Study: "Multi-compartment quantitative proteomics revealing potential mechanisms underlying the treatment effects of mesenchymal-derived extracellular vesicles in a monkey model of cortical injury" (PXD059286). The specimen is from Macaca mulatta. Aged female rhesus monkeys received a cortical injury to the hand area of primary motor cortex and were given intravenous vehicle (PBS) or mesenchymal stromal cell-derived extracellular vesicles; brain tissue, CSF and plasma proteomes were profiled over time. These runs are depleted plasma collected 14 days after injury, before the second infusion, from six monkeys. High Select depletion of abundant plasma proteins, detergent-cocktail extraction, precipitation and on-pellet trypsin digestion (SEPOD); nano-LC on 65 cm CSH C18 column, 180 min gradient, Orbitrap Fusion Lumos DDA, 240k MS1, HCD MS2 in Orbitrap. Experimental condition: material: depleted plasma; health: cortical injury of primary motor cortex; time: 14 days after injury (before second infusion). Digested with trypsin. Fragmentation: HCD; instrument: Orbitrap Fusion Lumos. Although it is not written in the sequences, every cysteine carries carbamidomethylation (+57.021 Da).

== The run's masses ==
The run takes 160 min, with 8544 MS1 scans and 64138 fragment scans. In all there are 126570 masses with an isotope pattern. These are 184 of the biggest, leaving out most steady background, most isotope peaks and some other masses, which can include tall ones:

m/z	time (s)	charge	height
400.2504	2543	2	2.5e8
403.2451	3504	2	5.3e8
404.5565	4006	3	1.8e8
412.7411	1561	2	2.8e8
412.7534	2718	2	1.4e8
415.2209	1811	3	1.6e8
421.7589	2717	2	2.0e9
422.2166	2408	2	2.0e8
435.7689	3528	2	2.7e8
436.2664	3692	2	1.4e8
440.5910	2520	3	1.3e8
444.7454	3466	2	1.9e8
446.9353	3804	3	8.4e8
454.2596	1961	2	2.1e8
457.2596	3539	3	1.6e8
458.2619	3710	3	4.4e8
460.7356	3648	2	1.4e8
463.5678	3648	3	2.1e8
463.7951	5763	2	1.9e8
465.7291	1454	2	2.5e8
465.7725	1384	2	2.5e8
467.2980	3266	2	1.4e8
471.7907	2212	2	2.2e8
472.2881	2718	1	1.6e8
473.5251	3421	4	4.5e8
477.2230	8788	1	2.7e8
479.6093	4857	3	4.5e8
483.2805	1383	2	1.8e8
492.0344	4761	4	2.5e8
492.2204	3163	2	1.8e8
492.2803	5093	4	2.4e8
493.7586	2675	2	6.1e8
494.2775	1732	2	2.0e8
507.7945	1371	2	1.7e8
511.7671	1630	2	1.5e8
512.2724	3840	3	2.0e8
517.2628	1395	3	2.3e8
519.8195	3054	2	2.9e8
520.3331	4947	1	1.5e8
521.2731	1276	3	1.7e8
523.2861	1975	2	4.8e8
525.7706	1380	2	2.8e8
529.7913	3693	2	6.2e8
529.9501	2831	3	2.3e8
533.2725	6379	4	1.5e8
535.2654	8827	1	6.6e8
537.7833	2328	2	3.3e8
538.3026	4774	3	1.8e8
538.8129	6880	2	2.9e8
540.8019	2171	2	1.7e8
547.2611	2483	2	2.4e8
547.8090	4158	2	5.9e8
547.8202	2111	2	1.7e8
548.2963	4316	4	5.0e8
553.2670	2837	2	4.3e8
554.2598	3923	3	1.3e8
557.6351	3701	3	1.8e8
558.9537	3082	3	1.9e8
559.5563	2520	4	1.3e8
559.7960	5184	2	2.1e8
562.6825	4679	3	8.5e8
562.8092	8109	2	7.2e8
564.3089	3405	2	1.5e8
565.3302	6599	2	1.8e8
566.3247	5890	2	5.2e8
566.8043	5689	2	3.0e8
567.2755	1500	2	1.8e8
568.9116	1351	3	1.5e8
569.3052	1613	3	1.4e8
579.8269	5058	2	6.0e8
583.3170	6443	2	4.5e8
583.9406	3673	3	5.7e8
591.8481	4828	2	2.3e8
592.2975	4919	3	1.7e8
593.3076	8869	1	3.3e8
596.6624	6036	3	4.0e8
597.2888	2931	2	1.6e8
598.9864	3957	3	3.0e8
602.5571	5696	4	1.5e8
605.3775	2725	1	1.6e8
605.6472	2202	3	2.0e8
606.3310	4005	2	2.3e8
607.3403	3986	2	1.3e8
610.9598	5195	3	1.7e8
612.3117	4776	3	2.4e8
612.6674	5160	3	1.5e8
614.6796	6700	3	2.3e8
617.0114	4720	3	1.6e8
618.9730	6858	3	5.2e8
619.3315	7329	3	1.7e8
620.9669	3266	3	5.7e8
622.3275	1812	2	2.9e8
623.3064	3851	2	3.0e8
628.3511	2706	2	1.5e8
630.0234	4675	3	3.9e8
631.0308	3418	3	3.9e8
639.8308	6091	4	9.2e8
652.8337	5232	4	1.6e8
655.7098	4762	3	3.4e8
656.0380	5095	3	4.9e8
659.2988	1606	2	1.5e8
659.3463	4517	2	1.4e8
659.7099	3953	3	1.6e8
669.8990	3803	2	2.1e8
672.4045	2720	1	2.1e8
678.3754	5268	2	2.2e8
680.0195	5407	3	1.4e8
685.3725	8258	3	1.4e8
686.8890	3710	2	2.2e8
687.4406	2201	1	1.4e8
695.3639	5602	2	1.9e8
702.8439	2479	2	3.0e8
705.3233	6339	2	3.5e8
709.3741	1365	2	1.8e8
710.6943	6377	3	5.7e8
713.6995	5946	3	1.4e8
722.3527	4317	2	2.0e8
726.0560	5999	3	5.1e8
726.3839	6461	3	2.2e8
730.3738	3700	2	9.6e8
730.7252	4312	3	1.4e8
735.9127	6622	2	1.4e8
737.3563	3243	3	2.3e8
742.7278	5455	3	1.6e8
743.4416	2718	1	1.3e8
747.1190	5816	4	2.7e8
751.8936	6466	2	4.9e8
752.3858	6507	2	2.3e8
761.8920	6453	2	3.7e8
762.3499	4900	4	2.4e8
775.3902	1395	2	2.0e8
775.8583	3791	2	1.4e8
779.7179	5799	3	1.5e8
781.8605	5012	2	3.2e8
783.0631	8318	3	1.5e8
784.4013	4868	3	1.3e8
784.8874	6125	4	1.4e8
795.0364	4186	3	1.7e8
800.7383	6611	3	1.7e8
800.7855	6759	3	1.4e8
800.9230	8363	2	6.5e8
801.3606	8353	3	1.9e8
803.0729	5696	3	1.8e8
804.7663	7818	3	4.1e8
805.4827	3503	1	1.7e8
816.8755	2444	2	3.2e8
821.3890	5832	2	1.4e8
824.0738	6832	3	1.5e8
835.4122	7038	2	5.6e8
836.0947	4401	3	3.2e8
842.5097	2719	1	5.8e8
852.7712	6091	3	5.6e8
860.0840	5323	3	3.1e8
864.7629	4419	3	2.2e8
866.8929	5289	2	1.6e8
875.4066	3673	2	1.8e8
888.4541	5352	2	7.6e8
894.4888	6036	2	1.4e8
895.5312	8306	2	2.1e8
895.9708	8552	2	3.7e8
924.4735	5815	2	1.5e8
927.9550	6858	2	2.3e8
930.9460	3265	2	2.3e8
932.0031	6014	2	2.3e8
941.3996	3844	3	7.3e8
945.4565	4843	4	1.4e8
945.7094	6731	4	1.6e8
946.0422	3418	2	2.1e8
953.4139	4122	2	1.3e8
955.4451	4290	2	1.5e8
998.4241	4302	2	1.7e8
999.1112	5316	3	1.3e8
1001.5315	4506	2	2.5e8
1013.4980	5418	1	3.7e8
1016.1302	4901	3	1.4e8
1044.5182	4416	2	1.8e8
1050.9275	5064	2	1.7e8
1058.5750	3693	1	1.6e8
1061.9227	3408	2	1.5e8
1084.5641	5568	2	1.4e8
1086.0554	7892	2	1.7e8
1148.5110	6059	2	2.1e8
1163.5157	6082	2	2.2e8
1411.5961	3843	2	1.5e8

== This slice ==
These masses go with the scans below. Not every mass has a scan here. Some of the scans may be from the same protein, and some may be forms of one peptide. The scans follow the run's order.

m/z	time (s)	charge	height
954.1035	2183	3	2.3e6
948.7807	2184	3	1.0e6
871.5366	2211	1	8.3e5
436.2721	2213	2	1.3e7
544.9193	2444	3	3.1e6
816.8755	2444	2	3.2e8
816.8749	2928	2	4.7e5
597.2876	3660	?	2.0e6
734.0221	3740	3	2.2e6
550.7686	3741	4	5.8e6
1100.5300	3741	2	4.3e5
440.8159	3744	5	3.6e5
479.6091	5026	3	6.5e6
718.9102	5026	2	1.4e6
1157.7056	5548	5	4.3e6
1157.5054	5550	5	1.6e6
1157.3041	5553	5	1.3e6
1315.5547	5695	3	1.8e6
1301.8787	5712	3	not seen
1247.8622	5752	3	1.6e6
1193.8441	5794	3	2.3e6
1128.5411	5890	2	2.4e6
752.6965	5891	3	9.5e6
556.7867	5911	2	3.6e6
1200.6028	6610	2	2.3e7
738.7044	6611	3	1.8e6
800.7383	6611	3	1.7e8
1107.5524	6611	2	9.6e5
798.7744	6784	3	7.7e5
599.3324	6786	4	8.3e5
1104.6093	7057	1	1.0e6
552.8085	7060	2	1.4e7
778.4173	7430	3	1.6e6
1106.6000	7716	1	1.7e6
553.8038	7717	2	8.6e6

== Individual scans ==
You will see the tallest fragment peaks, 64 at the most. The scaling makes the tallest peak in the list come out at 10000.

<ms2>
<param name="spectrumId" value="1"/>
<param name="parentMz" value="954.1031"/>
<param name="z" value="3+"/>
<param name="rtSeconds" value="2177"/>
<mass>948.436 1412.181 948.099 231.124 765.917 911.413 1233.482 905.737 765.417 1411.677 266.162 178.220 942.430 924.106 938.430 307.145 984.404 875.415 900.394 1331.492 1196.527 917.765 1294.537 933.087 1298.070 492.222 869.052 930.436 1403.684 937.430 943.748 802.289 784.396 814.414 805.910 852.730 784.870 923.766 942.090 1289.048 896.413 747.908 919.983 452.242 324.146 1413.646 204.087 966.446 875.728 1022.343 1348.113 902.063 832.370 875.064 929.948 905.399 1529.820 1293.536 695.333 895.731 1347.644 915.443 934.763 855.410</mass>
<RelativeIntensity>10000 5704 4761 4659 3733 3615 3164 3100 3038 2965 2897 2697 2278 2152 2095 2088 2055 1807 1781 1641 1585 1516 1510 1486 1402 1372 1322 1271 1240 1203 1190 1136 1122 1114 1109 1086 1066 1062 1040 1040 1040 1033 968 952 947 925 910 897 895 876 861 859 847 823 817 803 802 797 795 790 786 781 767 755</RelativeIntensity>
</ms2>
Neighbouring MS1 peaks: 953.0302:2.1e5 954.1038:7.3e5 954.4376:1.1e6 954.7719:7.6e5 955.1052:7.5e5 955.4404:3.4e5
Assignment: KHWNECEPPDSRRPSEIVIGQCK plus a calcium ion in place of two protons (+37.947 Da), site not determined, about even, 40%
Protein: Histidine-rich glycoprotein (EGK_11809, G7MJ28), if the peptide is right
Interpreted peaks:
parent-NH3^3+ 948.44
parent-H2O^3+ 948.10
y13^2+ isotope 765.92
y13^2+ 765.42
b2 266.16
y2 307.15
b10 1331.49
y20-NH3^2+ 1196.53
y21^2+ 1298.07
y4 492.22
y14-NH3^2+ 814.41
y21-H2O^2+ 1289.05
y16^2+ 919.98
b3 452.24
b7 1022.34
b14-H2O^2+ 905.40
y13 1529.82
b5 695.33

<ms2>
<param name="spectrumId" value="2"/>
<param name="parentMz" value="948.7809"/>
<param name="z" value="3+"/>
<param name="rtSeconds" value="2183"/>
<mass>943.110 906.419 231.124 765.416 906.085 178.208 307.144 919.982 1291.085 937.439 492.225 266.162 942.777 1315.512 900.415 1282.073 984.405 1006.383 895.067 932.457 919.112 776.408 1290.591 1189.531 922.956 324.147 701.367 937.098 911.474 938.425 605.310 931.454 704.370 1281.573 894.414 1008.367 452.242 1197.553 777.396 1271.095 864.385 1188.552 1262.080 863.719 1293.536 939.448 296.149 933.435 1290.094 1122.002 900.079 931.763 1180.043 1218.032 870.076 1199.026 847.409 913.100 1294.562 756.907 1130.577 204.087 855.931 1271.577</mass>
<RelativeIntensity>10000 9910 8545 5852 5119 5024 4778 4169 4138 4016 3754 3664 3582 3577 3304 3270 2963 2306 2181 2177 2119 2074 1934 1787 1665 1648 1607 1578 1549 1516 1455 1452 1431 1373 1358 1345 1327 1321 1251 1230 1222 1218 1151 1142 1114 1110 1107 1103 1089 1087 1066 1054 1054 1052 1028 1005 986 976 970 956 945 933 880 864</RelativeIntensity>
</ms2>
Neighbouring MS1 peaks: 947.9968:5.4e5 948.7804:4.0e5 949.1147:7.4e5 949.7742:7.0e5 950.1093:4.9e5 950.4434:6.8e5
Assignment: KHWNECEPPDSRRPSEIVIGQCK with a sodium ion in place of a proton (+21.982 Da); the site is not settled, about even, 40%
Protein: Histidine-rich glycoprotein (EGK_11809, G7MJ28), if the peptide is right
Interpreted peaks:
parent-NH3^3+ 943.11
y22^3+ isotope 906.42
y13^2+ 765.42
y22^3+ 906.09
y2 307.14
y16^2+ 919.98
y21^2+ 2nd isotope 1291.09
y4 492.23
b2 266.16
parent-H2O^3+ 942.78
b10 1315.51
y21-NH3^2+ isotope 1282.07
b7 1006.38
y21^2+ isotope 1290.59
int(HW) 324.15
y16-NH3^2+ 911.47
y5 605.31
y6 704.37
y21-NH3^2+ 1281.57
b3 452.24
int(HW-CO) 296.15
y21^2+ 1290.09
y13-NH3^2+ 756.91

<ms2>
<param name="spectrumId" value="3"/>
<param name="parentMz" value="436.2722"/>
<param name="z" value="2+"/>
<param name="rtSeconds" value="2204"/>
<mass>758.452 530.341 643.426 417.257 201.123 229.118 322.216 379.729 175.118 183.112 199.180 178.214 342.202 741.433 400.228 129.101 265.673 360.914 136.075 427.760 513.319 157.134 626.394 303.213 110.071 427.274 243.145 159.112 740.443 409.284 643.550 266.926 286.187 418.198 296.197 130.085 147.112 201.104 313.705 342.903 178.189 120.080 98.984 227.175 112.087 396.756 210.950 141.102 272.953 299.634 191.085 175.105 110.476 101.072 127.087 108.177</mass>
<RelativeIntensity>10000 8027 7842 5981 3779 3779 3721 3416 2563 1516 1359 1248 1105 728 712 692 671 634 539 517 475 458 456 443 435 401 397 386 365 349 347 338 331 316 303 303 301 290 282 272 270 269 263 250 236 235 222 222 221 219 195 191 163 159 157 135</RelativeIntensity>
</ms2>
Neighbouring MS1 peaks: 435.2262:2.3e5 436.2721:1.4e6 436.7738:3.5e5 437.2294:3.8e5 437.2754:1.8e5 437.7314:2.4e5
Assignment: LDLINKR, almost certain, 99%
Protein: Histidine-rich glycoprotein (EGK_11809, G7MJ28)
Interpreted peaks:
y6 758.45
y4 530.34
y5 643.43
y3 417.26
a2 201.12
b2 229.12
y5^2+ 322.22
y6^2+ 379.73
y1 175.12
int(LI-CO) 199.18
b3 342.20
y3-NH3 400.23
y4^2+ 265.67
parent-NH3^2+ 427.76
y4-NH3 513.32
y5-NH3 626.39
y2 303.21
int(NK) 243.15
y6-H2O 740.44
y2-NH3 286.19
y5-NH3^2+ 313.71
int(LI) 227.18
imm(R-NH3) 112.09

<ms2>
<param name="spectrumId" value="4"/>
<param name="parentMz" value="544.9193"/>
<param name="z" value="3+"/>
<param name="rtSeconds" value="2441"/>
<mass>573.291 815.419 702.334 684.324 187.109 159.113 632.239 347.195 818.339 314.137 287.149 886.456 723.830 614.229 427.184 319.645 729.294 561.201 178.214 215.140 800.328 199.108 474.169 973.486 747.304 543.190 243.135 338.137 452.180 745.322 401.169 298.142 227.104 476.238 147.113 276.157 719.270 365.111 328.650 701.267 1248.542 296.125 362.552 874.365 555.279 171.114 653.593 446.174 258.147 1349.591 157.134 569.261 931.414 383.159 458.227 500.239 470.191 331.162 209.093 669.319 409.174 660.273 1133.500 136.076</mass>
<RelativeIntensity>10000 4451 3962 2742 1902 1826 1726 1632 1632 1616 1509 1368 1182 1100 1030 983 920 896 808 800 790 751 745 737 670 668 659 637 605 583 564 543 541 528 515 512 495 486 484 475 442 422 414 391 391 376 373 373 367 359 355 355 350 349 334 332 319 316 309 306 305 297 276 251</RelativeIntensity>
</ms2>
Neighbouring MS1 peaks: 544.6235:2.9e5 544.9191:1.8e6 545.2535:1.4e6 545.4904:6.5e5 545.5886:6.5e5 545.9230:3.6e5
Assignment: VSPTDCSAIEPEAEK, almost certain, 99%
Protein: Histidine-rich glycoprotein (EGK_11809, G7MJ28)
Interpreted peaks:
y5 573.29
y7 815.42
y6 702.33
y6-H2O 684.32
b2 187.11
a2 159.11
int(PTDCSA) 632.24
y3 347.20
b8 818.34
int(PTD) 314.14
y5^2+ 287.15
y8 886.46
y13^2+ 723.83
int(EPEA) 427.18
b7-H2O 729.29
int(PTDCS) 561.20
int(IE-CO) 215.14
b8-H2O 800.33
int(PT) 199.11
int(PTDC) 474.17
y9 973.49
b7 747.30
int(IE) 243.14
int(SPTD) 401.17
int(PEA) 298.14
int(EP) 227.10
y4 476.24
y1 147.11
y2 276.16
y11 1248.54
int(PTD-H2O) 296.13
y5-H2O 555.28
int(PT-CO) 171.11
y2-H2O 258.15
y12 1349.59
b9 931.41
y4-H2O 458.23
b5 500.24
int(EP-H2O) 209.09
b6 660.27

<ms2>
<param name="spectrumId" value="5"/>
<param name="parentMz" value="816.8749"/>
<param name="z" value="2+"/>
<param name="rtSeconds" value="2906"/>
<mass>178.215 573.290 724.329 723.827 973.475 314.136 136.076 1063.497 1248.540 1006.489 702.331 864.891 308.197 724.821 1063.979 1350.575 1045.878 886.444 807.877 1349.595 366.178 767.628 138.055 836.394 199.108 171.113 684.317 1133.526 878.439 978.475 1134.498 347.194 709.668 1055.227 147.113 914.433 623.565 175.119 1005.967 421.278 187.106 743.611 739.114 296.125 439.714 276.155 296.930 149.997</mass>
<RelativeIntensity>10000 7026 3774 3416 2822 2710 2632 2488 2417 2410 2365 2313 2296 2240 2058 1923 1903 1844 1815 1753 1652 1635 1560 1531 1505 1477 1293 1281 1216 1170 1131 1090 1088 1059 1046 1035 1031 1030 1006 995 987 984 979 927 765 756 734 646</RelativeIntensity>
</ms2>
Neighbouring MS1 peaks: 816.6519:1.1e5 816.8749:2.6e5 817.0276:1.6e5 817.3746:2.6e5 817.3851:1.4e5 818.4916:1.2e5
Same neutral mass as scan 4, at another charge, but 8 min later. Recurring here: scan 4's y3, y5, y6, y8, y9, y11, y12 and y13^2+.
Assignment: VSPTDCSAIEPEAEK, almost certain, 99%
Protein: Histidine-rich glycoprotein (EGK_11809, G7MJ28)
Interpreted peaks:
y5 573.29
y13^2+ isotope 724.33
y13^2+ 723.83
y9 973.48
int(PTD) 314.14
y11 1248.54
y6 702.33
y8 886.44
parent-H2O^2+ 807.88
y12 1349.60
y6-H2O 684.32
y10 1133.53
y3 347.19
y1 147.11
b2 187.11
int(PTD-H2O) 296.13
y2 276.16

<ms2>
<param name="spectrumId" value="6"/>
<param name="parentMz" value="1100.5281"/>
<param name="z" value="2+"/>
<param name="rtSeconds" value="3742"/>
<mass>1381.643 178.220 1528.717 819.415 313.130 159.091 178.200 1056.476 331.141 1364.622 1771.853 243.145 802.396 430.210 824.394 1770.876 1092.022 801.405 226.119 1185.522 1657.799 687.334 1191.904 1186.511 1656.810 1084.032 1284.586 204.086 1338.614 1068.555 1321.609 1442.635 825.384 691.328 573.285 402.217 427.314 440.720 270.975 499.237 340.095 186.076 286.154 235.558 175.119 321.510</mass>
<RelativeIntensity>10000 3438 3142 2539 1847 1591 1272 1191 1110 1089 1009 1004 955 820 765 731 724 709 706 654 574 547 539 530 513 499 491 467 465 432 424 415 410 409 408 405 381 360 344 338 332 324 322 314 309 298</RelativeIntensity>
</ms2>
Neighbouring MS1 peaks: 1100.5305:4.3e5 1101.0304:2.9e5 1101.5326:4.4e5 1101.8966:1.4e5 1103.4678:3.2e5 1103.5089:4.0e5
Assignment: GSWVNKFPVEMTHNHNFR, almost certain, 99%
Protein: Heparin cofactor 2 (SERPIND1, F6XIG8)
Interpreted peaks:
y11 1381.64
y12 1528.72
b7 819.42
b3-H2O 313.13
imm(W) 159.09
y8 1056.48
b3 331.14
y11-NH3 1364.62
int(NK) 243.15
b7-NH3 802.40
b4 430.21
y6 824.39
parent-NH3^2+ 1092.02
b7-H2O 801.41
y9 1185.52
y5 687.33
y13 1656.81
y10 1284.59
y11^2+ 691.33
y4 573.29
a4 402.22
int(WV) 286.15
y1 175.12

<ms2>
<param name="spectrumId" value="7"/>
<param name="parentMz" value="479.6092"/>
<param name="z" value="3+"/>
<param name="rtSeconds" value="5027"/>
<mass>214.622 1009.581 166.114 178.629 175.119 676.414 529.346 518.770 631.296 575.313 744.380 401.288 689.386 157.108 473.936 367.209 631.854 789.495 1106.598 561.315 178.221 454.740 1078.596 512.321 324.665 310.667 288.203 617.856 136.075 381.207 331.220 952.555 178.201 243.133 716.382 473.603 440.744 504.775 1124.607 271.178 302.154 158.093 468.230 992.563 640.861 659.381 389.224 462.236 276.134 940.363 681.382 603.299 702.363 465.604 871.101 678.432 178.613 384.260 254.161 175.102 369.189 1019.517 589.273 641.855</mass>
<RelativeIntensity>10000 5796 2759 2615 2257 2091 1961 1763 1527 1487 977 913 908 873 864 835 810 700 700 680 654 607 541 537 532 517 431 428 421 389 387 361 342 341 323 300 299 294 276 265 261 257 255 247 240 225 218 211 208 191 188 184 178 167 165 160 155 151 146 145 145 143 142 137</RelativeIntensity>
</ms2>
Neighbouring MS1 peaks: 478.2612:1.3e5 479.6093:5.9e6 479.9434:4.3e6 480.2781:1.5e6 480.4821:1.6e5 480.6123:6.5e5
Assignment: RRDGYLFQLLR, almost certain, 99%
Protein: Histidine-rich glycoprotein (EGK_11809, G7MJ28)
Interpreted peaks:
b3^2+ 214.62
y8 1009.58
y1 175.12
y5 676.41
y4 529.35
b8^2+ 518.77
b5-NH3 631.30
b9^2+ 575.31
b6-NH3 744.38
y3 401.29
b2^2+ 157.11
parent-NH3^3+ 473.94
b10^2+ 631.85
y6 789.50
y9-H2O 1106.60
b7^2+ 454.74
y4-NH3 512.32
b5^2+ 324.67
y2 288.20
imm(Y) 136.08
b6^2+ 381.21
y7 952.56
b4^2+ 243.13
parent-H2O^3+ 473.60
y9 1124.61
y2-NH3 271.18
y1-NH3 158.09
b4-NH3 468.23
y8-NH3 992.56
y10^2+ 640.86
y5-NH3 659.38
int(FQ) 276.13
y3-NH3 384.26

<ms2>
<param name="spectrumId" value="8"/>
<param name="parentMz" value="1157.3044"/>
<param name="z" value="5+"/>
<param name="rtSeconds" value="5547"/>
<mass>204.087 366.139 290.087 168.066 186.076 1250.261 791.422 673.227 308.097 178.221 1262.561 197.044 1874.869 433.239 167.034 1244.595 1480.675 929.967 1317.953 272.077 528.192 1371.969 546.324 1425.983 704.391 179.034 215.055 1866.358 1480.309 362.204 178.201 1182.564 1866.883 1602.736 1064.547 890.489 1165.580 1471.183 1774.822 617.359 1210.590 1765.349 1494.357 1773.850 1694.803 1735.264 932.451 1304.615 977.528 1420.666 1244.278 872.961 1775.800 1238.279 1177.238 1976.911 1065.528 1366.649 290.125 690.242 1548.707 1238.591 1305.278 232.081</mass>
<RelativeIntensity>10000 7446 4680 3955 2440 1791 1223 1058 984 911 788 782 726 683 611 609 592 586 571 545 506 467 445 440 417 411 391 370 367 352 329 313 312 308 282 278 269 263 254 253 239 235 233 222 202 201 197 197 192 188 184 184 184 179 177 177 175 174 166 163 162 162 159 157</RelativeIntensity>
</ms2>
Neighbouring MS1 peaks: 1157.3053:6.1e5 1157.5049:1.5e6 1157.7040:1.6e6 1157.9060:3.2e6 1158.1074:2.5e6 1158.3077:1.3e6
Assignment: VIATGHSHESQDLRVIDFN[Glycan:HexNAc4Hex5NeuGc2]CTTSSVSSALANTK, highly likely, 90%
Protein: a variant or close relative of Histidine-rich glycoprotein (EGK_11809, G7MJ28)
Interpreted peaks:
HexNAc 204.09
HexHexNAc 366.14
NeuGc-H2O 290.09
HexNAc-2H2O 168.07
HexNAc-H2O 186.08
Y1^3+ 1250.26
y8 791.42
NeuGc 308.10
b12 1262.56
y4 433.24
b17^2+ 929.97
Y2^3+ 1317.95
Hex2HexNAc 528.19
Y3^3+ 1371.97
y5 546.32
Y4^3+ 1425.98
y7 704.39
y3 362.20
b21-NH3^2+ 1182.56
y11 1064.55
y9 890.49
y6 617.36
b9 932.45
y10 977.53

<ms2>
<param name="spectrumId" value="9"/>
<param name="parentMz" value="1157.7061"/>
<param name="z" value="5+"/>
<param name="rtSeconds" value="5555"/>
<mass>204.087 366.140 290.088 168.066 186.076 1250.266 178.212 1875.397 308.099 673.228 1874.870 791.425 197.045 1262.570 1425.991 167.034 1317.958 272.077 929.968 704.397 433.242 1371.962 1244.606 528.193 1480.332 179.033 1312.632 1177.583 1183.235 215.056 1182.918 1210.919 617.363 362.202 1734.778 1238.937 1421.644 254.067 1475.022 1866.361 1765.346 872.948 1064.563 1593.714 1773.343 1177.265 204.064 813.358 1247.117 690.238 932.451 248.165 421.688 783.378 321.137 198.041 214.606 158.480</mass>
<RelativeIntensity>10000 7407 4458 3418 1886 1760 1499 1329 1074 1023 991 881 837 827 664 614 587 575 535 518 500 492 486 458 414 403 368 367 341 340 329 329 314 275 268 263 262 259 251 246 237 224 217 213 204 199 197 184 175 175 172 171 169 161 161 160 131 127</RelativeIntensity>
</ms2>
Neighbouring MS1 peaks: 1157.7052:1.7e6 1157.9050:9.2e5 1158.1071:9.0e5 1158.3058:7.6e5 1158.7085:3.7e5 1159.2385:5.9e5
Assignment: VIATGHSHESQDLRVIDFN[Glycan:HexNAc4Hex5NeuGc2]CTTSSVSSALANTK with an M+2 precursor, highly likely, 90%
Protein: a variant or close relative of Histidine-rich glycoprotein (EGK_11809, G7MJ28)
Interpreted peaks:
HexNAc 204.09
HexHexNAc 366.14
NeuGc-H2O 290.09
HexNAc-2H2O 168.07
HexNAc-H2O 186.08
Y1^3+ 1250.27
NeuGc 308.10
y8 791.43
b12 1262.57
Y4^3+ 1425.99
Y2^3+ 1317.96
b17^2+ 929.97
y7 704.40
y4 433.24
Y3^3+ 1371.96
Hex2HexNAc 528.19
y6 617.36
y3 362.20
y11 1064.56
Y0^2+ 1773.34
b9 932.45
y2 248.17

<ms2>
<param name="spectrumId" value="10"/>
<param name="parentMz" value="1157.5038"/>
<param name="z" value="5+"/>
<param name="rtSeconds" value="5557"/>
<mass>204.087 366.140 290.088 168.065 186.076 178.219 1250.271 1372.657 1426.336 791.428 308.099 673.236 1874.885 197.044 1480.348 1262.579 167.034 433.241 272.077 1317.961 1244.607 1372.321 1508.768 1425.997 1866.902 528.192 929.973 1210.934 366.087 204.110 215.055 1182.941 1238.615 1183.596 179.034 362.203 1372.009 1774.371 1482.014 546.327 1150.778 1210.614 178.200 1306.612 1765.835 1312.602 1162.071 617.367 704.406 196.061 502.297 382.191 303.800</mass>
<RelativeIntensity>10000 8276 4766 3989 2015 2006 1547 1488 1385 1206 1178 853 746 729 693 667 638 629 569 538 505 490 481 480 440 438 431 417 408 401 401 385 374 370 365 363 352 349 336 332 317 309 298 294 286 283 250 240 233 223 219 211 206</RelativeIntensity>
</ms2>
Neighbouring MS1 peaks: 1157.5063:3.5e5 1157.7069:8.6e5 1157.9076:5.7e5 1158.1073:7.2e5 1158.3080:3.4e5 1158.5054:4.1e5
Assignment: VIATGHSHESQDLRVIDFN[Glycan:HexNAc4Hex5NeuGc2]CTTSSVSSALANTK with an M+1 precursor, highly likely, 90%
Protein: a variant or close relative of Histidine-rich glycoprotein (EGK_11809, G7MJ28)
Interpreted peaks:
HexNAc 204.09
HexHexNAc 366.14
NeuGc-H2O 290.09
HexNAc-2H2O 168.07
HexNAc-H2O 186.08
Y1^3+ 1250.27
Y4^3+ isotope 1426.34
y8 791.43
NeuGc 308.10
Y1^2+ 1874.89
b12 1262.58
y4 433.24
Y2^3+ 1317.96
Y4^3+ 1426.00
Hex2HexNAc 528.19
b17^2+ 929.97
y3 362.20
Y3^3+ 1372.01
y5 546.33
y6 617.37
y7 704.41

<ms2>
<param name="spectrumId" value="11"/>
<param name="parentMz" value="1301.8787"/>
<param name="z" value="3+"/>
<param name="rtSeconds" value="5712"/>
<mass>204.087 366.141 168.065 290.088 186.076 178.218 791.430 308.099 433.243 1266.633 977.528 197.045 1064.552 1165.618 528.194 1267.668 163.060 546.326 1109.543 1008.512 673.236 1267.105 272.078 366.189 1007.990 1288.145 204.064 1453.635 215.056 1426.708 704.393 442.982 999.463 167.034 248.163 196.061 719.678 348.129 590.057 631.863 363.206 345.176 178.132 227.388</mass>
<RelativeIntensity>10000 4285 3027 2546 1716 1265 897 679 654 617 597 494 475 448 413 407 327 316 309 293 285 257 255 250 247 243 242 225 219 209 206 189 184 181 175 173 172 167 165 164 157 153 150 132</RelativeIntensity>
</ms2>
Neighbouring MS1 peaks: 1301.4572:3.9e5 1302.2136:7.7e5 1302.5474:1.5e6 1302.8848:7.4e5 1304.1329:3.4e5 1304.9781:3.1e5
Assignment: VIDFN[Glycan:HexNAc3Hex6NeuGc1]CTTSSVSSALANTK, highly likely, 90%
Protein: a variant or close relative of Histidine-rich glycoprotein (EGK_11809, G7MJ28)
Interpreted peaks:
HexNAc 204.09
HexHexNAc 366.14
HexNAc-2H2O 168.07
NeuGc-H2O 290.09
HexNAc-H2O 186.08
y8 791.43
NeuGc 308.10
y4 433.24
y13 1266.63
y10 977.53
y11 1064.55
y12 1165.62
Hex2HexNAc 528.19
y5 546.33
Y1^2+ 1109.54
Y0^2+ 1007.99
y14 1426.71
y7 704.39
y2 248.16
y3-NH3 345.18

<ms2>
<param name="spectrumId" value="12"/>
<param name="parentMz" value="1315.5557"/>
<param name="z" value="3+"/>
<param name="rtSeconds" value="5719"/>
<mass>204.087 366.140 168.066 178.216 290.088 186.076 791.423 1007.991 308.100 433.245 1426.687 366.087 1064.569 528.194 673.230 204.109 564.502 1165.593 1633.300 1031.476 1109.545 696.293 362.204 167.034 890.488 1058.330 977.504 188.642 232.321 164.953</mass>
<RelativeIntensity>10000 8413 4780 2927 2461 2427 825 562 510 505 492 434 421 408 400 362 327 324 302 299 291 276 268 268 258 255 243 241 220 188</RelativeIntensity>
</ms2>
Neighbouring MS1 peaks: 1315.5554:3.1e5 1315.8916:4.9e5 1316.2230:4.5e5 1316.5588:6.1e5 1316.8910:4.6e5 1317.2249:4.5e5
Assignment: VIDFN[Glycan:HexNAc4Hex5NeuGc1]CTTSSVSSALANTK, highly likely, 90%
Protein: a variant or close relative of Histidine-rich glycoprotein (EGK_11809, G7MJ28)
Interpreted peaks:
HexNAc 204.09
HexHexNAc 366.14
HexNAc-2H2O 168.07
NeuGc-H2O 290.09
HexNAc-H2O 186.08
y8 791.42
Y0^2+ 1007.99
NeuGc 308.10
y4 433.25
y14 1426.69
y11 1064.57
Hex2HexNAc 528.19
y12 1165.59
Y1^2+ 1109.55
y3 362.20
y9 890.49

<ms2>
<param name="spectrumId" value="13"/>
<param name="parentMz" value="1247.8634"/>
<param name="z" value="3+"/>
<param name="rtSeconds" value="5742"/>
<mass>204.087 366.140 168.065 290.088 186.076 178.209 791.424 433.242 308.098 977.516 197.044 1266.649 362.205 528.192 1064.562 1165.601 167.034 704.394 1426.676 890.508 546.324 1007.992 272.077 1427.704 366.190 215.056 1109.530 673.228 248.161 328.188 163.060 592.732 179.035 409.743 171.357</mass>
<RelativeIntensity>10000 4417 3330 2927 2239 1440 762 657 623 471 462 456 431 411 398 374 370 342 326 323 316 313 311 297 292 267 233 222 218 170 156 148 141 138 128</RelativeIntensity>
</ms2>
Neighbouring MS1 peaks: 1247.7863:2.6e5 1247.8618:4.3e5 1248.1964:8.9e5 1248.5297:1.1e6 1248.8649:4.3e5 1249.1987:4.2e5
Assignment: VIDFN[Glycan:HexNAc3Hex5NeuGc1]CTTSSVSSALANTK, highly likely, 90%
Protein: a variant or close relative of Histidine-rich glycoprotein (EGK_11809, G7MJ28)
Interpreted peaks:
HexNAc 204.09
HexHexNAc 366.14
HexNAc-2H2O 168.07
NeuGc-H2O 290.09
HexNAc-H2O 186.08
y8 791.42
y4 433.24
NeuGc 308.10
y10 977.52
y13 1266.65
y3 362.21
Hex2HexNAc 528.19
y11 1064.56
y12 1165.60
y7 704.39
y14 1426.68
y9 890.51
y5 546.32
Y0^2+ 1007.99
Y1^2+ 1109.53
y2 248.16
b3 328.19

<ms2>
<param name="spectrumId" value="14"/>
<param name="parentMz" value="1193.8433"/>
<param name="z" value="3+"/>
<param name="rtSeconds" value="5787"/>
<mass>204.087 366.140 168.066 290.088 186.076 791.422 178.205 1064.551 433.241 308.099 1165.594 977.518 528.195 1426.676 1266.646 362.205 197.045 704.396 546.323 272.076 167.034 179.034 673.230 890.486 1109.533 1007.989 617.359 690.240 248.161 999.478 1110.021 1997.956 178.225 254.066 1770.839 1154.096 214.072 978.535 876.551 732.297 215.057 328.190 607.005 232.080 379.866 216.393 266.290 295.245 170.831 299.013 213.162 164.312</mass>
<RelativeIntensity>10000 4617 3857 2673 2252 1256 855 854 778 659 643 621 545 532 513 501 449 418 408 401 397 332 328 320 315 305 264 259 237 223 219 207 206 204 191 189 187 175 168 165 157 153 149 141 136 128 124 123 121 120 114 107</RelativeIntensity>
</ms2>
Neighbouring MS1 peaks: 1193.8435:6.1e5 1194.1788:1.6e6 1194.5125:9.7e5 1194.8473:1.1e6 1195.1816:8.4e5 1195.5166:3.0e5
Assignment: VIDFN[Glycan:HexNAc3Hex4NeuGc1]CTTSSVSSALANTK, highly likely, 90%
Protein: a variant or close relative of Histidine-rich glycoprotein (EGK_11809, G7MJ28)
Interpreted peaks:
HexNAc 204.09
HexHexNAc 366.14
HexNAc-2H2O 168.07
NeuGc-H2O 290.09
HexNAc-H2O 186.08
y8 791.42
y11 1064.55
y4 433.24
NeuGc 308.10
y12 1165.59
y10 977.52
Hex2HexNAc 528.20
y14 1426.68
y13 1266.65
y3 362.21
y7 704.40
y5 546.32
y9 890.49
Y1^2+ 1109.53
Y0^2+ 1007.99
y6 617.36
y2 248.16
b6-NH3 732.30
b3 328.19
b2 213.16

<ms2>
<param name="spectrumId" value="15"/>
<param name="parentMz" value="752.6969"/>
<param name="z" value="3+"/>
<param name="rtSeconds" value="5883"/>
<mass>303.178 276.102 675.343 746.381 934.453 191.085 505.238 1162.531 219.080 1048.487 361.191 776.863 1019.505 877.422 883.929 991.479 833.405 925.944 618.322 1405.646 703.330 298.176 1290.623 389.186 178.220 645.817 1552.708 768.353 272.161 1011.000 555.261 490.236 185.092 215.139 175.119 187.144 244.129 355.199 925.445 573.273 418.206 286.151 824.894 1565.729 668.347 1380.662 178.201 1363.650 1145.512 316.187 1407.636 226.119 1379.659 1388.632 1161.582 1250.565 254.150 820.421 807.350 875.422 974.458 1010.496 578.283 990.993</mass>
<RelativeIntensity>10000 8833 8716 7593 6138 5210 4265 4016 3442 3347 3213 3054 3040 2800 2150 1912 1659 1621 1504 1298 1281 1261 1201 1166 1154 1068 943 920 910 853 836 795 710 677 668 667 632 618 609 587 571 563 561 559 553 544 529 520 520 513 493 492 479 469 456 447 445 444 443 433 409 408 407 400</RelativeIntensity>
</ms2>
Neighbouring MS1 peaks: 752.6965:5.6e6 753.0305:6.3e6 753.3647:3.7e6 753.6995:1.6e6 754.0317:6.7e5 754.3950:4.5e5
Assignment: SMGITTLFDKNGNMAGISDQR, almost certain, 99%
Protein: Heparin cofactor 2 (SERPIND1, F6XIG8)
Interpreted peaks:
y2 303.18
b3 276.10
y6 675.34
y7 746.38
y17^2+ 934.45
a2 191.09
y4 505.24
y11 1162.53
b2 219.08
y10 1048.49
a4 361.19
y14^2+ 776.86
y19^2+ 1019.51
y8 877.42
y16^2+ 883.93
y15^2+ 833.41
y17-NH3^2+ 925.94
y5 618.32
y13 1405.65
y13^2+ 703.33
int(ITT-H2O) 298.18
y12 1290.62
b4 389.19
y12^2+ 645.82
y14 1552.71
y14-NH3^2+ 768.35
int(GIT) 272.16
y19-NH3^2+ 1011.00
b5 490.24
int(IT) 215.14
y1 175.12
int(IT-CO) 187.14
int(DK) 244.13
y17-H2O^2+ 925.45
b6-H2O 573.27
y3 418.21
y2-NH3 286.15
y15-NH3^2+ 824.89
b13 isotope 1380.66
y11-NH3 1145.51
int(ITT) 316.19
b13 1379.66
y13-NH3 1388.63
int(GIT-H2O) 254.15
y16-NH3^2+ 875.42
y19-H2O^2+ 1010.50
y18^2+ 990.99

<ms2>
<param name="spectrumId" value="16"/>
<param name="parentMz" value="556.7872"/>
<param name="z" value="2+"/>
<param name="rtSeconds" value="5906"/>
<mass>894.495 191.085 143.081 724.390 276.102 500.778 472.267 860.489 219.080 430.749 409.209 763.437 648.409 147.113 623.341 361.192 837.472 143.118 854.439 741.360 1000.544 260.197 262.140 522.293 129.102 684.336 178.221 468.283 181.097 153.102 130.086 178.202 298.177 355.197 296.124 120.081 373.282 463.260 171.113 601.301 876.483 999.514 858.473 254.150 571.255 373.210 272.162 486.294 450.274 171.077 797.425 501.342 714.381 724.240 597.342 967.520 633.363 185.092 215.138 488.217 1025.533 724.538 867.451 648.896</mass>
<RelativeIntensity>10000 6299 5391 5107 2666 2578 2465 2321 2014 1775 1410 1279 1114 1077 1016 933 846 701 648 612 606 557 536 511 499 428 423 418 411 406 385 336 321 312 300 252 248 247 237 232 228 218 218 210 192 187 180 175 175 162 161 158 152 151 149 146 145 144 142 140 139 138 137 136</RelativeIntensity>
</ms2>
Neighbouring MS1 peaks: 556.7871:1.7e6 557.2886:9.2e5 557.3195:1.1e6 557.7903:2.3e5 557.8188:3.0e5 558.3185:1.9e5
Compared with scan 15, this peptide measures about 1143.51 Da lighter. Shared peaks include scan 15's b2 and b3. Shifted by that mass: scan 15's y12 to 147.11 (y1 here), y13 to 262.14 (y2 here), y14 to 409.21 (y3 here).
Assignment: SMGITTLFDK, almost certain, 99%
Protein: Heparin cofactor 2 (SERPIND1, F6XIG8)
Interpreted peaks:
y8 894.50
a2 191.09
y6 724.39
b3 276.10
b2 219.08
y3 409.21
y1 147.11
y5 623.34
y7 837.47
int(GI-CO) 143.12
y2 262.14
y4 522.29
y1-H2O 129.10
y1-NH3 130.09
imm(F) 120.08
int(GI) 171.11
y8-H2O 876.48
int(GIT-H2O) 254.15
int(GITT) 373.21
int(GIT) 272.16
int(IT) 215.14
y9 1025.53

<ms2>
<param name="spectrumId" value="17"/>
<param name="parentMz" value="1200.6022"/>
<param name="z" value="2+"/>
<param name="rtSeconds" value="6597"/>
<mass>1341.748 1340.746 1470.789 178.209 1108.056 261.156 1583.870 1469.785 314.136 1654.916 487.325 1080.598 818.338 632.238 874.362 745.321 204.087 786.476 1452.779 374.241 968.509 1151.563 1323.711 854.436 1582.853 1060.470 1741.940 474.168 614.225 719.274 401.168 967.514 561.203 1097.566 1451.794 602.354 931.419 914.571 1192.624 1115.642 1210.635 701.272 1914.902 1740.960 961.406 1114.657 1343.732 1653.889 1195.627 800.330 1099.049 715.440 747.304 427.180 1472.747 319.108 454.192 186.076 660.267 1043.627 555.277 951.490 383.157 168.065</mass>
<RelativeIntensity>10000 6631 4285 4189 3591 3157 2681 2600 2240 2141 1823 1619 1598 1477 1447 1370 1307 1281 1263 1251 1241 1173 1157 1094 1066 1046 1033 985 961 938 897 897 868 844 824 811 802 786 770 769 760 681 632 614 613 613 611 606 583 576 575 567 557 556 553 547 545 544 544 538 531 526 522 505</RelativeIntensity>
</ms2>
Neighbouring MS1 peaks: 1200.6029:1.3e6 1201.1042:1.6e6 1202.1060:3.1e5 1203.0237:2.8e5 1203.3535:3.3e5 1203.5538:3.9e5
Relative to scan 4, the neutral mass is about 767.45 Da heavier. Shared peaks include scan 4's b6, b7, b8 and b9. Shifted by that mass: that scan's y1 to 914.57 (y8 here), y2 to 1043.63 (y9 here), y3 to 1114.66 (y10 here), y5 to 1340.75 (y12 here), y6 to 1469.79 (y13 here).
Assignment: VSPTDCSAIEPEAEKALDLINK, almost certain, 99%
Protein: Histidine-rich glycoprotein (EGK_11809, G7MJ28)
Interpreted peaks:
y12 isotope 1341.75
y12 1340.75
y13 isotope 1470.79
y2 261.16
y13 1469.79
int(PTD) 314.14
y4 487.33
b8 818.34
int(PTDCSA) 632.24
y7 786.48
y13-NH3 1452.78
y3 374.24
y12-NH3 1323.71
y14 1582.85
b10 1060.47
int(PTDC) 474.17
int(SPTD) 401.17
int(PTDCS) 561.20
y13-H2O 1451.79
y5 602.35
b9 931.42
y8 914.57
y16 1740.96
y10 1114.66
y15 1653.89
b8-H2O 800.33
y20-NH3^2+ 1099.05
y6 715.44
b7 747.30
int(CSA) 319.11
b6 660.27
y9 1043.63
int(PEAEK) 555.28

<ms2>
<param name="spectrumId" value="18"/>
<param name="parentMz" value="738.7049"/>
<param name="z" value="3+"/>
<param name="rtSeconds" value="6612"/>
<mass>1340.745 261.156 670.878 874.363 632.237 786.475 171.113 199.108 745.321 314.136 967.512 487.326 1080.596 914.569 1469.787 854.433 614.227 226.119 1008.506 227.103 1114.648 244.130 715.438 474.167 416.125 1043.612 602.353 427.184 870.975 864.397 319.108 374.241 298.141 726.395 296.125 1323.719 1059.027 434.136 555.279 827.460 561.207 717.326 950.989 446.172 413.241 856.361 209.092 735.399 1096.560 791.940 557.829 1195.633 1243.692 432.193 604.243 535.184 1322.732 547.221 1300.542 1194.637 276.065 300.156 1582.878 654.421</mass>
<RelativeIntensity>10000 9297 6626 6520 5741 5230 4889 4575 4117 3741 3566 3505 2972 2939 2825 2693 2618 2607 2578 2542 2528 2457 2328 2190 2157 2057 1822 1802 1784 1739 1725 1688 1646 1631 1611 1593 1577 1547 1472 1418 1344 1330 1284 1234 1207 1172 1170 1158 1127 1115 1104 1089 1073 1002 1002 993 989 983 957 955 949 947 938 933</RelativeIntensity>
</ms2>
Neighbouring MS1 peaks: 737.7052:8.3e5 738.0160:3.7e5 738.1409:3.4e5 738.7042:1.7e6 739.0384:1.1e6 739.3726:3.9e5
Compared with scan 17, this peptide measures about 186.10 Da lighter. The two peak together, so the shorter may have broken off the longer in the ion source. The peaks in common include scan 17's y6, y7, y8, y9, y10, y12, y13 and y14. Shifted by that mass: scan 17's b6 to 474.17 (b4 here), b8 to 632.24 (b6 here), b9 to 745.32 (b7 here), b10 to 874.36 (b8 here).
Assignment: PTDCSAIEPEAEKALDLINK, almost certain, 99%
Protein: Histidine-rich glycoprotein (EGK_11809, G7MJ28)
Interpreted peaks:
y12 1340.75
y2 261.16
y12^2+ 670.88
b8 874.36
b6 632.24
y7 786.48
a2 171.11
b2 199.11
b7 745.32
b3 314.14
y4 487.33
y8 914.57
y13 1469.79
b6-H2O 614.23
y18^2+ 1008.51
int(EP) 227.10
y10 1114.65
y2-NH3 244.13
y6 715.44
b4 474.17
y9 1043.61
y5 602.35
int(EPEA) 427.18
y16^2+ 870.98
b16^2+ 864.40
int(CSA) 319.11
y3 374.24
int(PEA) 298.14
y13-H2O^2+ 726.40
b3-H2O 296.13
y12-NH3 1323.72
y19^2+ 1059.03
int(DCSA) 434.14
int(PEAEK) 555.28
y15^2+ 827.46
a7 717.33
y17^2+ 950.99
a4 446.17
int(ALDL) 413.24
b8-H2O 856.36
int(EP-H2O) 209.09
y13^2+ 735.40
y14^2+ 791.94
y10^2+ 557.83
y11 1243.69
int(CSAI) 432.19
a6 604.24
y12-H2O 1322.73
b12 1300.54
int(DC) 276.07
int(ALD) 300.16
y14 1582.88

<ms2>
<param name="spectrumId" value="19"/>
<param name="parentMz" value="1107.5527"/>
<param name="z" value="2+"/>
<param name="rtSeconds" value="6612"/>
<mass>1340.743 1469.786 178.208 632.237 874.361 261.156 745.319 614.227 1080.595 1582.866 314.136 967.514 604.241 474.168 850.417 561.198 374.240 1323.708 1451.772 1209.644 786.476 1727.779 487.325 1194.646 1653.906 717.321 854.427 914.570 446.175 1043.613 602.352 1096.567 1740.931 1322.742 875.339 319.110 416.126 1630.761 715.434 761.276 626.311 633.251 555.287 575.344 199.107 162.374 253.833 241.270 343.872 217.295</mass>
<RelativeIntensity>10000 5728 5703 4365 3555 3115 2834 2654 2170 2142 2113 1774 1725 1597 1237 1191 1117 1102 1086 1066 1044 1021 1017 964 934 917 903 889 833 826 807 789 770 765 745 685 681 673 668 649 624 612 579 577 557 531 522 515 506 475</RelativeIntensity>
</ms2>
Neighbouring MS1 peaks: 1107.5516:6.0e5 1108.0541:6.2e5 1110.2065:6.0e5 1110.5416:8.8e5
The same neutral mass as scan 18, at another charge and at about the same time. Recurring here: scan 18's y5, y6, y7, y8, y9, y12, y13 and y14.
Assignment: PTDCSAIEPEAEKALDLINK, almost certain, 99%
Protein: Histidine-rich glycoprotein (EGK_11809, G7MJ28)
Interpreted peaks:
y12 1340.74
y13 1469.79
b6 632.24
b8 874.36
y2 261.16
b7 745.32
b6-H2O 614.23
y14 1582.87
b3 314.14
a6 604.24
b4 474.17
b5 561.20
y3 374.24
y12-NH3 1323.71
y13-H2O 1451.77
y7 786.48
b16 1727.78
y4 487.33
y15 1653.91
a7 717.32
y8 914.57
y9 1043.61
y5 602.35
y16 1740.93
y12-H2O 1322.74
y6 715.43
int(PEAEKA) 626.31
b2 199.11

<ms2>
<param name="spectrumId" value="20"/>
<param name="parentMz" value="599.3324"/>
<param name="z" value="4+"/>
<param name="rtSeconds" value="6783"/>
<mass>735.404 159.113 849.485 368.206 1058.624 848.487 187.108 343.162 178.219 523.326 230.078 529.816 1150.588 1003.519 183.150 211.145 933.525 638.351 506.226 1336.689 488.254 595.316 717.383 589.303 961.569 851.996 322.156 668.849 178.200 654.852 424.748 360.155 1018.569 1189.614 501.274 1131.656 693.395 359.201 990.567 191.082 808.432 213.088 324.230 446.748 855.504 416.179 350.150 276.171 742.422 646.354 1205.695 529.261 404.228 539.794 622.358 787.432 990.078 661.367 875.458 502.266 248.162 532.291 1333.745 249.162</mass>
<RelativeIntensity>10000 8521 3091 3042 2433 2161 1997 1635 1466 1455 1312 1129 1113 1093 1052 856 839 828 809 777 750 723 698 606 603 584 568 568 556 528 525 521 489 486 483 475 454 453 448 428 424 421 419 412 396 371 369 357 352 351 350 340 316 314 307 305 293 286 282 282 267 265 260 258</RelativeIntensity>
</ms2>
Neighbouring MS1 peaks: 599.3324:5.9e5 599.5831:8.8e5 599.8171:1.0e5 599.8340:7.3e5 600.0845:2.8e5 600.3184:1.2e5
Assignment: SVNDLYIQKQFPILPDFKTK, almost certain, 99%
Protein: Heparin cofactor 2 (SERPIND1, F6XIG8)
Interpreted peaks:
y6 735.40
a2 159.11
y6^2+ 368.21
y9 1058.62
y7 848.49
b2 187.11
int(NDL) 343.16
y4 523.33
int(ND) 230.08
y9^2+ 529.82
int(PI-CO) 183.15
int(PI) 211.15
y15^2+ 933.53
y5 638.35
int(NDLY) 506.23
b11 1336.69
int(PDFK) 488.25
b10^2+ 595.32
b12^2+ 717.38
y8 961.57
y14^2+ 852.00
b11^2+ 668.85
y7^2+ 424.75
int(PDF) 360.16
b10 1189.61
y6-H2O^2+ 359.20
int(PD) 213.09
int(PIL) 324.23
b4 416.18
int(FK) 276.17
y10 1205.70
b5 529.26
int(KQF) 404.23
y16^2+ 990.08
y2 248.16
int(QKQF) 532.29
y11 1333.75

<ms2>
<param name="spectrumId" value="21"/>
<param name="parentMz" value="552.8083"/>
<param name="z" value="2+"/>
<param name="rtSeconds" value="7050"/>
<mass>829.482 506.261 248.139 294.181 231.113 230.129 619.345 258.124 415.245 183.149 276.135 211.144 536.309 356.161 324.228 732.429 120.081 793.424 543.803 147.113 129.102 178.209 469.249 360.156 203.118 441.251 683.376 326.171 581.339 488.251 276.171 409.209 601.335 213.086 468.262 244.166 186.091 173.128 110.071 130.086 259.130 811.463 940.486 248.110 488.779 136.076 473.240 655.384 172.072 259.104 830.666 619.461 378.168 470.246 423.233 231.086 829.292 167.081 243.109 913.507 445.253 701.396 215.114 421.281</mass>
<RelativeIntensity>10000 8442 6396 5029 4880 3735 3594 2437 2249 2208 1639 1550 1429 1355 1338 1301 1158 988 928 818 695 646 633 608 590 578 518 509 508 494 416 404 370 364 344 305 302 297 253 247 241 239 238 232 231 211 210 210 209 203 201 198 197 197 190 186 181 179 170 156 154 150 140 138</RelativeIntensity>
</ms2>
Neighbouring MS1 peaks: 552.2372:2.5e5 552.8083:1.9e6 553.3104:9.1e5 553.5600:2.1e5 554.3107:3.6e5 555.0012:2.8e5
Assignment: QFPILPDFK, almost certain, 99%
Protein: Heparin cofactor 2 (SERPIND1, F6XIG8)
Interpreted peaks:
y7 829.48
y4 506.26
a2 248.14
y2 294.18
y5 619.35
b2-H2O 258.12
y7^2+ 415.25
int(PI-CO) 183.15
b2 276.14
int(PI) 211.14
int(PILPD) 536.31
b3-NH3 356.16
int(PIL) 324.23
y6 732.43
imm(F) 120.08
b7-H2O 793.42
parent-H2O^2+ 543.80
y1 147.11
y1-H2O 129.10
b4-NH3 469.25
int(PDF) 360.16
int(PILPDF) 683.38
int(LPD) 326.17
b5-H2O 581.34
y4-H2O 488.25
y2-H2O 276.17
y3 409.21
y5-H2O 601.34
int(PD) 213.09
b4-H2O 468.26
y1-NH3 130.09
b8-H2O 940.49
y8^2+ 488.78
int(LPDF) 473.24
int(PILP) 421.28

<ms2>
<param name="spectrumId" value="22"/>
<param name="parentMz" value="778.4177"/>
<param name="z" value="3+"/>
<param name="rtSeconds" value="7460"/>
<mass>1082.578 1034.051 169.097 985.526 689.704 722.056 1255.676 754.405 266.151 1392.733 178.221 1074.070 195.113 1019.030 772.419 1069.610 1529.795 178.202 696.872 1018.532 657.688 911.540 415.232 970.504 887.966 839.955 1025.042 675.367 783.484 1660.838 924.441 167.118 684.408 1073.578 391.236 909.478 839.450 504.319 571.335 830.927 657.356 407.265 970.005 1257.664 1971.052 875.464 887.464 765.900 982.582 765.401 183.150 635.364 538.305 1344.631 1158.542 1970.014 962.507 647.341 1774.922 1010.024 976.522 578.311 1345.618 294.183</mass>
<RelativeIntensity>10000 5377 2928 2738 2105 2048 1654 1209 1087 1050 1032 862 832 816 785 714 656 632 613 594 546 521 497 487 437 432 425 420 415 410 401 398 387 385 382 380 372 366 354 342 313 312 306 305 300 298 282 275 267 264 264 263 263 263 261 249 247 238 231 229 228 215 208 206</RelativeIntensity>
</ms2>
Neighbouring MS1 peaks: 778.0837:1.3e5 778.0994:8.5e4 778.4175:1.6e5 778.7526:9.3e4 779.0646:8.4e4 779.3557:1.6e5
Assignment: no confident match

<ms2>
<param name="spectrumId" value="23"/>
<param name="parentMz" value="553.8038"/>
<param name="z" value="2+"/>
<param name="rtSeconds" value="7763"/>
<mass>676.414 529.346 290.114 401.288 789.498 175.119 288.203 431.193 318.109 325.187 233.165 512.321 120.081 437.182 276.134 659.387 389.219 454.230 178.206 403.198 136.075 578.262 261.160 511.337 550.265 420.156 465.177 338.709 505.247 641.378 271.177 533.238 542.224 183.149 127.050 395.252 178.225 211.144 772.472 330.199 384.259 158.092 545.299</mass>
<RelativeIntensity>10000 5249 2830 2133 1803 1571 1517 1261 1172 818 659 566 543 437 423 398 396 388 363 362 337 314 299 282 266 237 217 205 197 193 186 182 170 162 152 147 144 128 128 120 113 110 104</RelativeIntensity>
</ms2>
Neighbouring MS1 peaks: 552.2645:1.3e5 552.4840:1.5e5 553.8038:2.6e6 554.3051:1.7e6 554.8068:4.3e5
Against scan 7, this peptide measures about 330.21 Da lighter. Recurring here: scan 7's y1, y2, y3, y4, y5 and y6.
Assignment: D[Dehydrated]GYLFQLLR, highly likely, 85%
Protein: Histidine-rich glycoprotein (EGK_11809, G7MJ28)
Interpreted peaks:
y5 676.41
y4 529.35
a3 290.11
y3 401.29
y6 789.50
y1 175.12
y2 288.20
b4 431.19
b3 318.11
int(LF-CO) 233.17
y4-NH3 512.32
imm(F) 120.08
int(FQ) 276.13
y5-NH3 659.39
int(LFQ) 389.22
a4 403.20
imm(Y) 136.08
b5 578.26
int(LF) 261.16
y4-H2O 511.34
a5 550.27
y5^2+ 338.71
y2-NH3 271.18
a2 127.05
y6^2+ 395.25
y6-NH3 772.47
y5-NH3^2+ 330.20
y3-NH3 384.26
y1-NH3 158.09

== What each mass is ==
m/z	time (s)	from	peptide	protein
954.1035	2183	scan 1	KHWNECEPPDSRRPSEIVIGQCK, carrying a calcium ion in place of two protons (+37.947 Da) at an undetermined site (only a guess)	Histidine-rich glycoprotein (G7MJ28), if the peptide is right
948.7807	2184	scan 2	KHWNECEPPDSRRPSEIVIGQCK + a sodium ion in place of a proton (+21.982 Da) (site open) (only a guess)	Histidine-rich glycoprotein (G7MJ28), if the peptide is right
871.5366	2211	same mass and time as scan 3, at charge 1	LDLINKR	Histidine-rich glycoprotein (G7MJ28)
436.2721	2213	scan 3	LDLINKR	Histidine-rich glycoprotein (G7MJ28)
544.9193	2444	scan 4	VSPTDCSAIEPEAEK	Histidine-rich glycoprotein (G7MJ28)
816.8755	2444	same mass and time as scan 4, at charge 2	VSPTDCSAIEPEAEK	Histidine-rich glycoprotein (G7MJ28)
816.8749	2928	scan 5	VSPTDCSAIEPEAEK	Histidine-rich glycoprotein (G7MJ28)
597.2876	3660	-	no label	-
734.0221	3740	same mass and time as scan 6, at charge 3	GSWVNKFPVEMTHNHNFR	SERPIND1
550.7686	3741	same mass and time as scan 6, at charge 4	GSWVNKFPVEMTHNHNFR	SERPIND1
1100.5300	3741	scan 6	GSWVNKFPVEMTHNHNFR	SERPIND1
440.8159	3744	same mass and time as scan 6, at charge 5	GSWVNKFPVEMTHNHNFR	SERPIND1
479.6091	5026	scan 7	RRDGYLFQLLR	Histidine-rich glycoprotein (G7MJ28)
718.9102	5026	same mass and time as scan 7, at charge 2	RRDGYLFQLLR	Histidine-rich glycoprotein (G7MJ28)
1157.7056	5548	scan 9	VIATGHSHESQDLRVIDFN[Glycan:HexNAc4Hex5NeuGc2]CTTSSVSSALANTK with an M+2 precursor	a variant or close relative of Histidine-rich glycoprotein (G7MJ28)
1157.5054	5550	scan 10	VIATGHSHESQDLRVIDFN[Glycan:HexNAc4Hex5NeuGc2]CTTSSVSSALANTK with an M+1 precursor	a variant or close relative of Histidine-rich glycoprotein (G7MJ28)
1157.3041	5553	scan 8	VIATGHSHESQDLRVIDFN[Glycan:HexNAc4Hex5NeuGc2]CTTSSVSSALANTK	a variant or close relative of Histidine-rich glycoprotein (G7MJ28)
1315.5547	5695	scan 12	VIDFN[Glycan:HexNAc4Hex5NeuGc1]CTTSSVSSALANTK	a variant or close relative of Histidine-rich glycoprotein (G7MJ28)
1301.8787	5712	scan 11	VIDFN[Glycan:HexNAc3Hex6NeuGc1]CTTSSVSSALANTK	a variant or close relative of Histidine-rich glycoprotein (G7MJ28)
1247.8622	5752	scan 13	VIDFN[Glycan:HexNAc3Hex5NeuGc1]CTTSSVSSALANTK	a variant or close relative of Histidine-rich glycoprotein (G7MJ28)
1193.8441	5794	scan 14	VIDFN[Glycan:HexNAc3Hex4NeuGc1]CTTSSVSSALANTK	a variant or close relative of Histidine-rich glycoprotein (G7MJ28)
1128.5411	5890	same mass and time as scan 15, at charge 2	SMGITTLFDKNGNMAGISDQR	SERPIND1
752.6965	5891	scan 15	SMGITTLFDKNGNMAGISDQR	SERPIND1
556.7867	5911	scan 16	SMGITTLFDK	SERPIND1
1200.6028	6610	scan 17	VSPTDCSAIEPEAEKALDLINK	Histidine-rich glycoprotein (G7MJ28)
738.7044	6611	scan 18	PTDCSAIEPEAEKALDLINK	Histidine-rich glycoprotein (G7MJ28)
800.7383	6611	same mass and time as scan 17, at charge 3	VSPTDCSAIEPEAEKALDLINK	Histidine-rich glycoprotein (G7MJ28)
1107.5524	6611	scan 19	PTDCSAIEPEAEKALDLINK	Histidine-rich glycoprotein (G7MJ28)
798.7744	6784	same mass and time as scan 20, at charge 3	SVNDLYIQKQFPILPDFKTK	SERPIND1
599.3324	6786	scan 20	SVNDLYIQKQFPILPDFKTK	SERPIND1
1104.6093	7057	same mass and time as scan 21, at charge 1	QFPILPDFK	SERPIND1
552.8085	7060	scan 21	QFPILPDFK	SERPIND1
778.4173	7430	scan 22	no label	-
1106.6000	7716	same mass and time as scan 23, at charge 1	D[Dehydrated]GYLFQLLR	Histidine-rich glycoprotein (G7MJ28)
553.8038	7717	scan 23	D[Dehydrated]GYLFQLLR	Histidine-rich glycoprotein (G7MJ28)

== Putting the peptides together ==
- Scans 3, 4, 5, 7, 8, 9, 10, 11, 12, 13, 14, 17, 18, 19 and 23: 8 peptides of Histidine-rich glycoprotein (EGK_11809, G7MJ28) or of its close relatives. Scans 1 and 2 may belong here too.
- Scans 6, 15, 16, 20 and 21: 5 peptides of Heparin cofactor 2 (SERPIND1, F6XIG8). These scans cover residues 220-239, 297-314 and 411-431 of its 499 residues.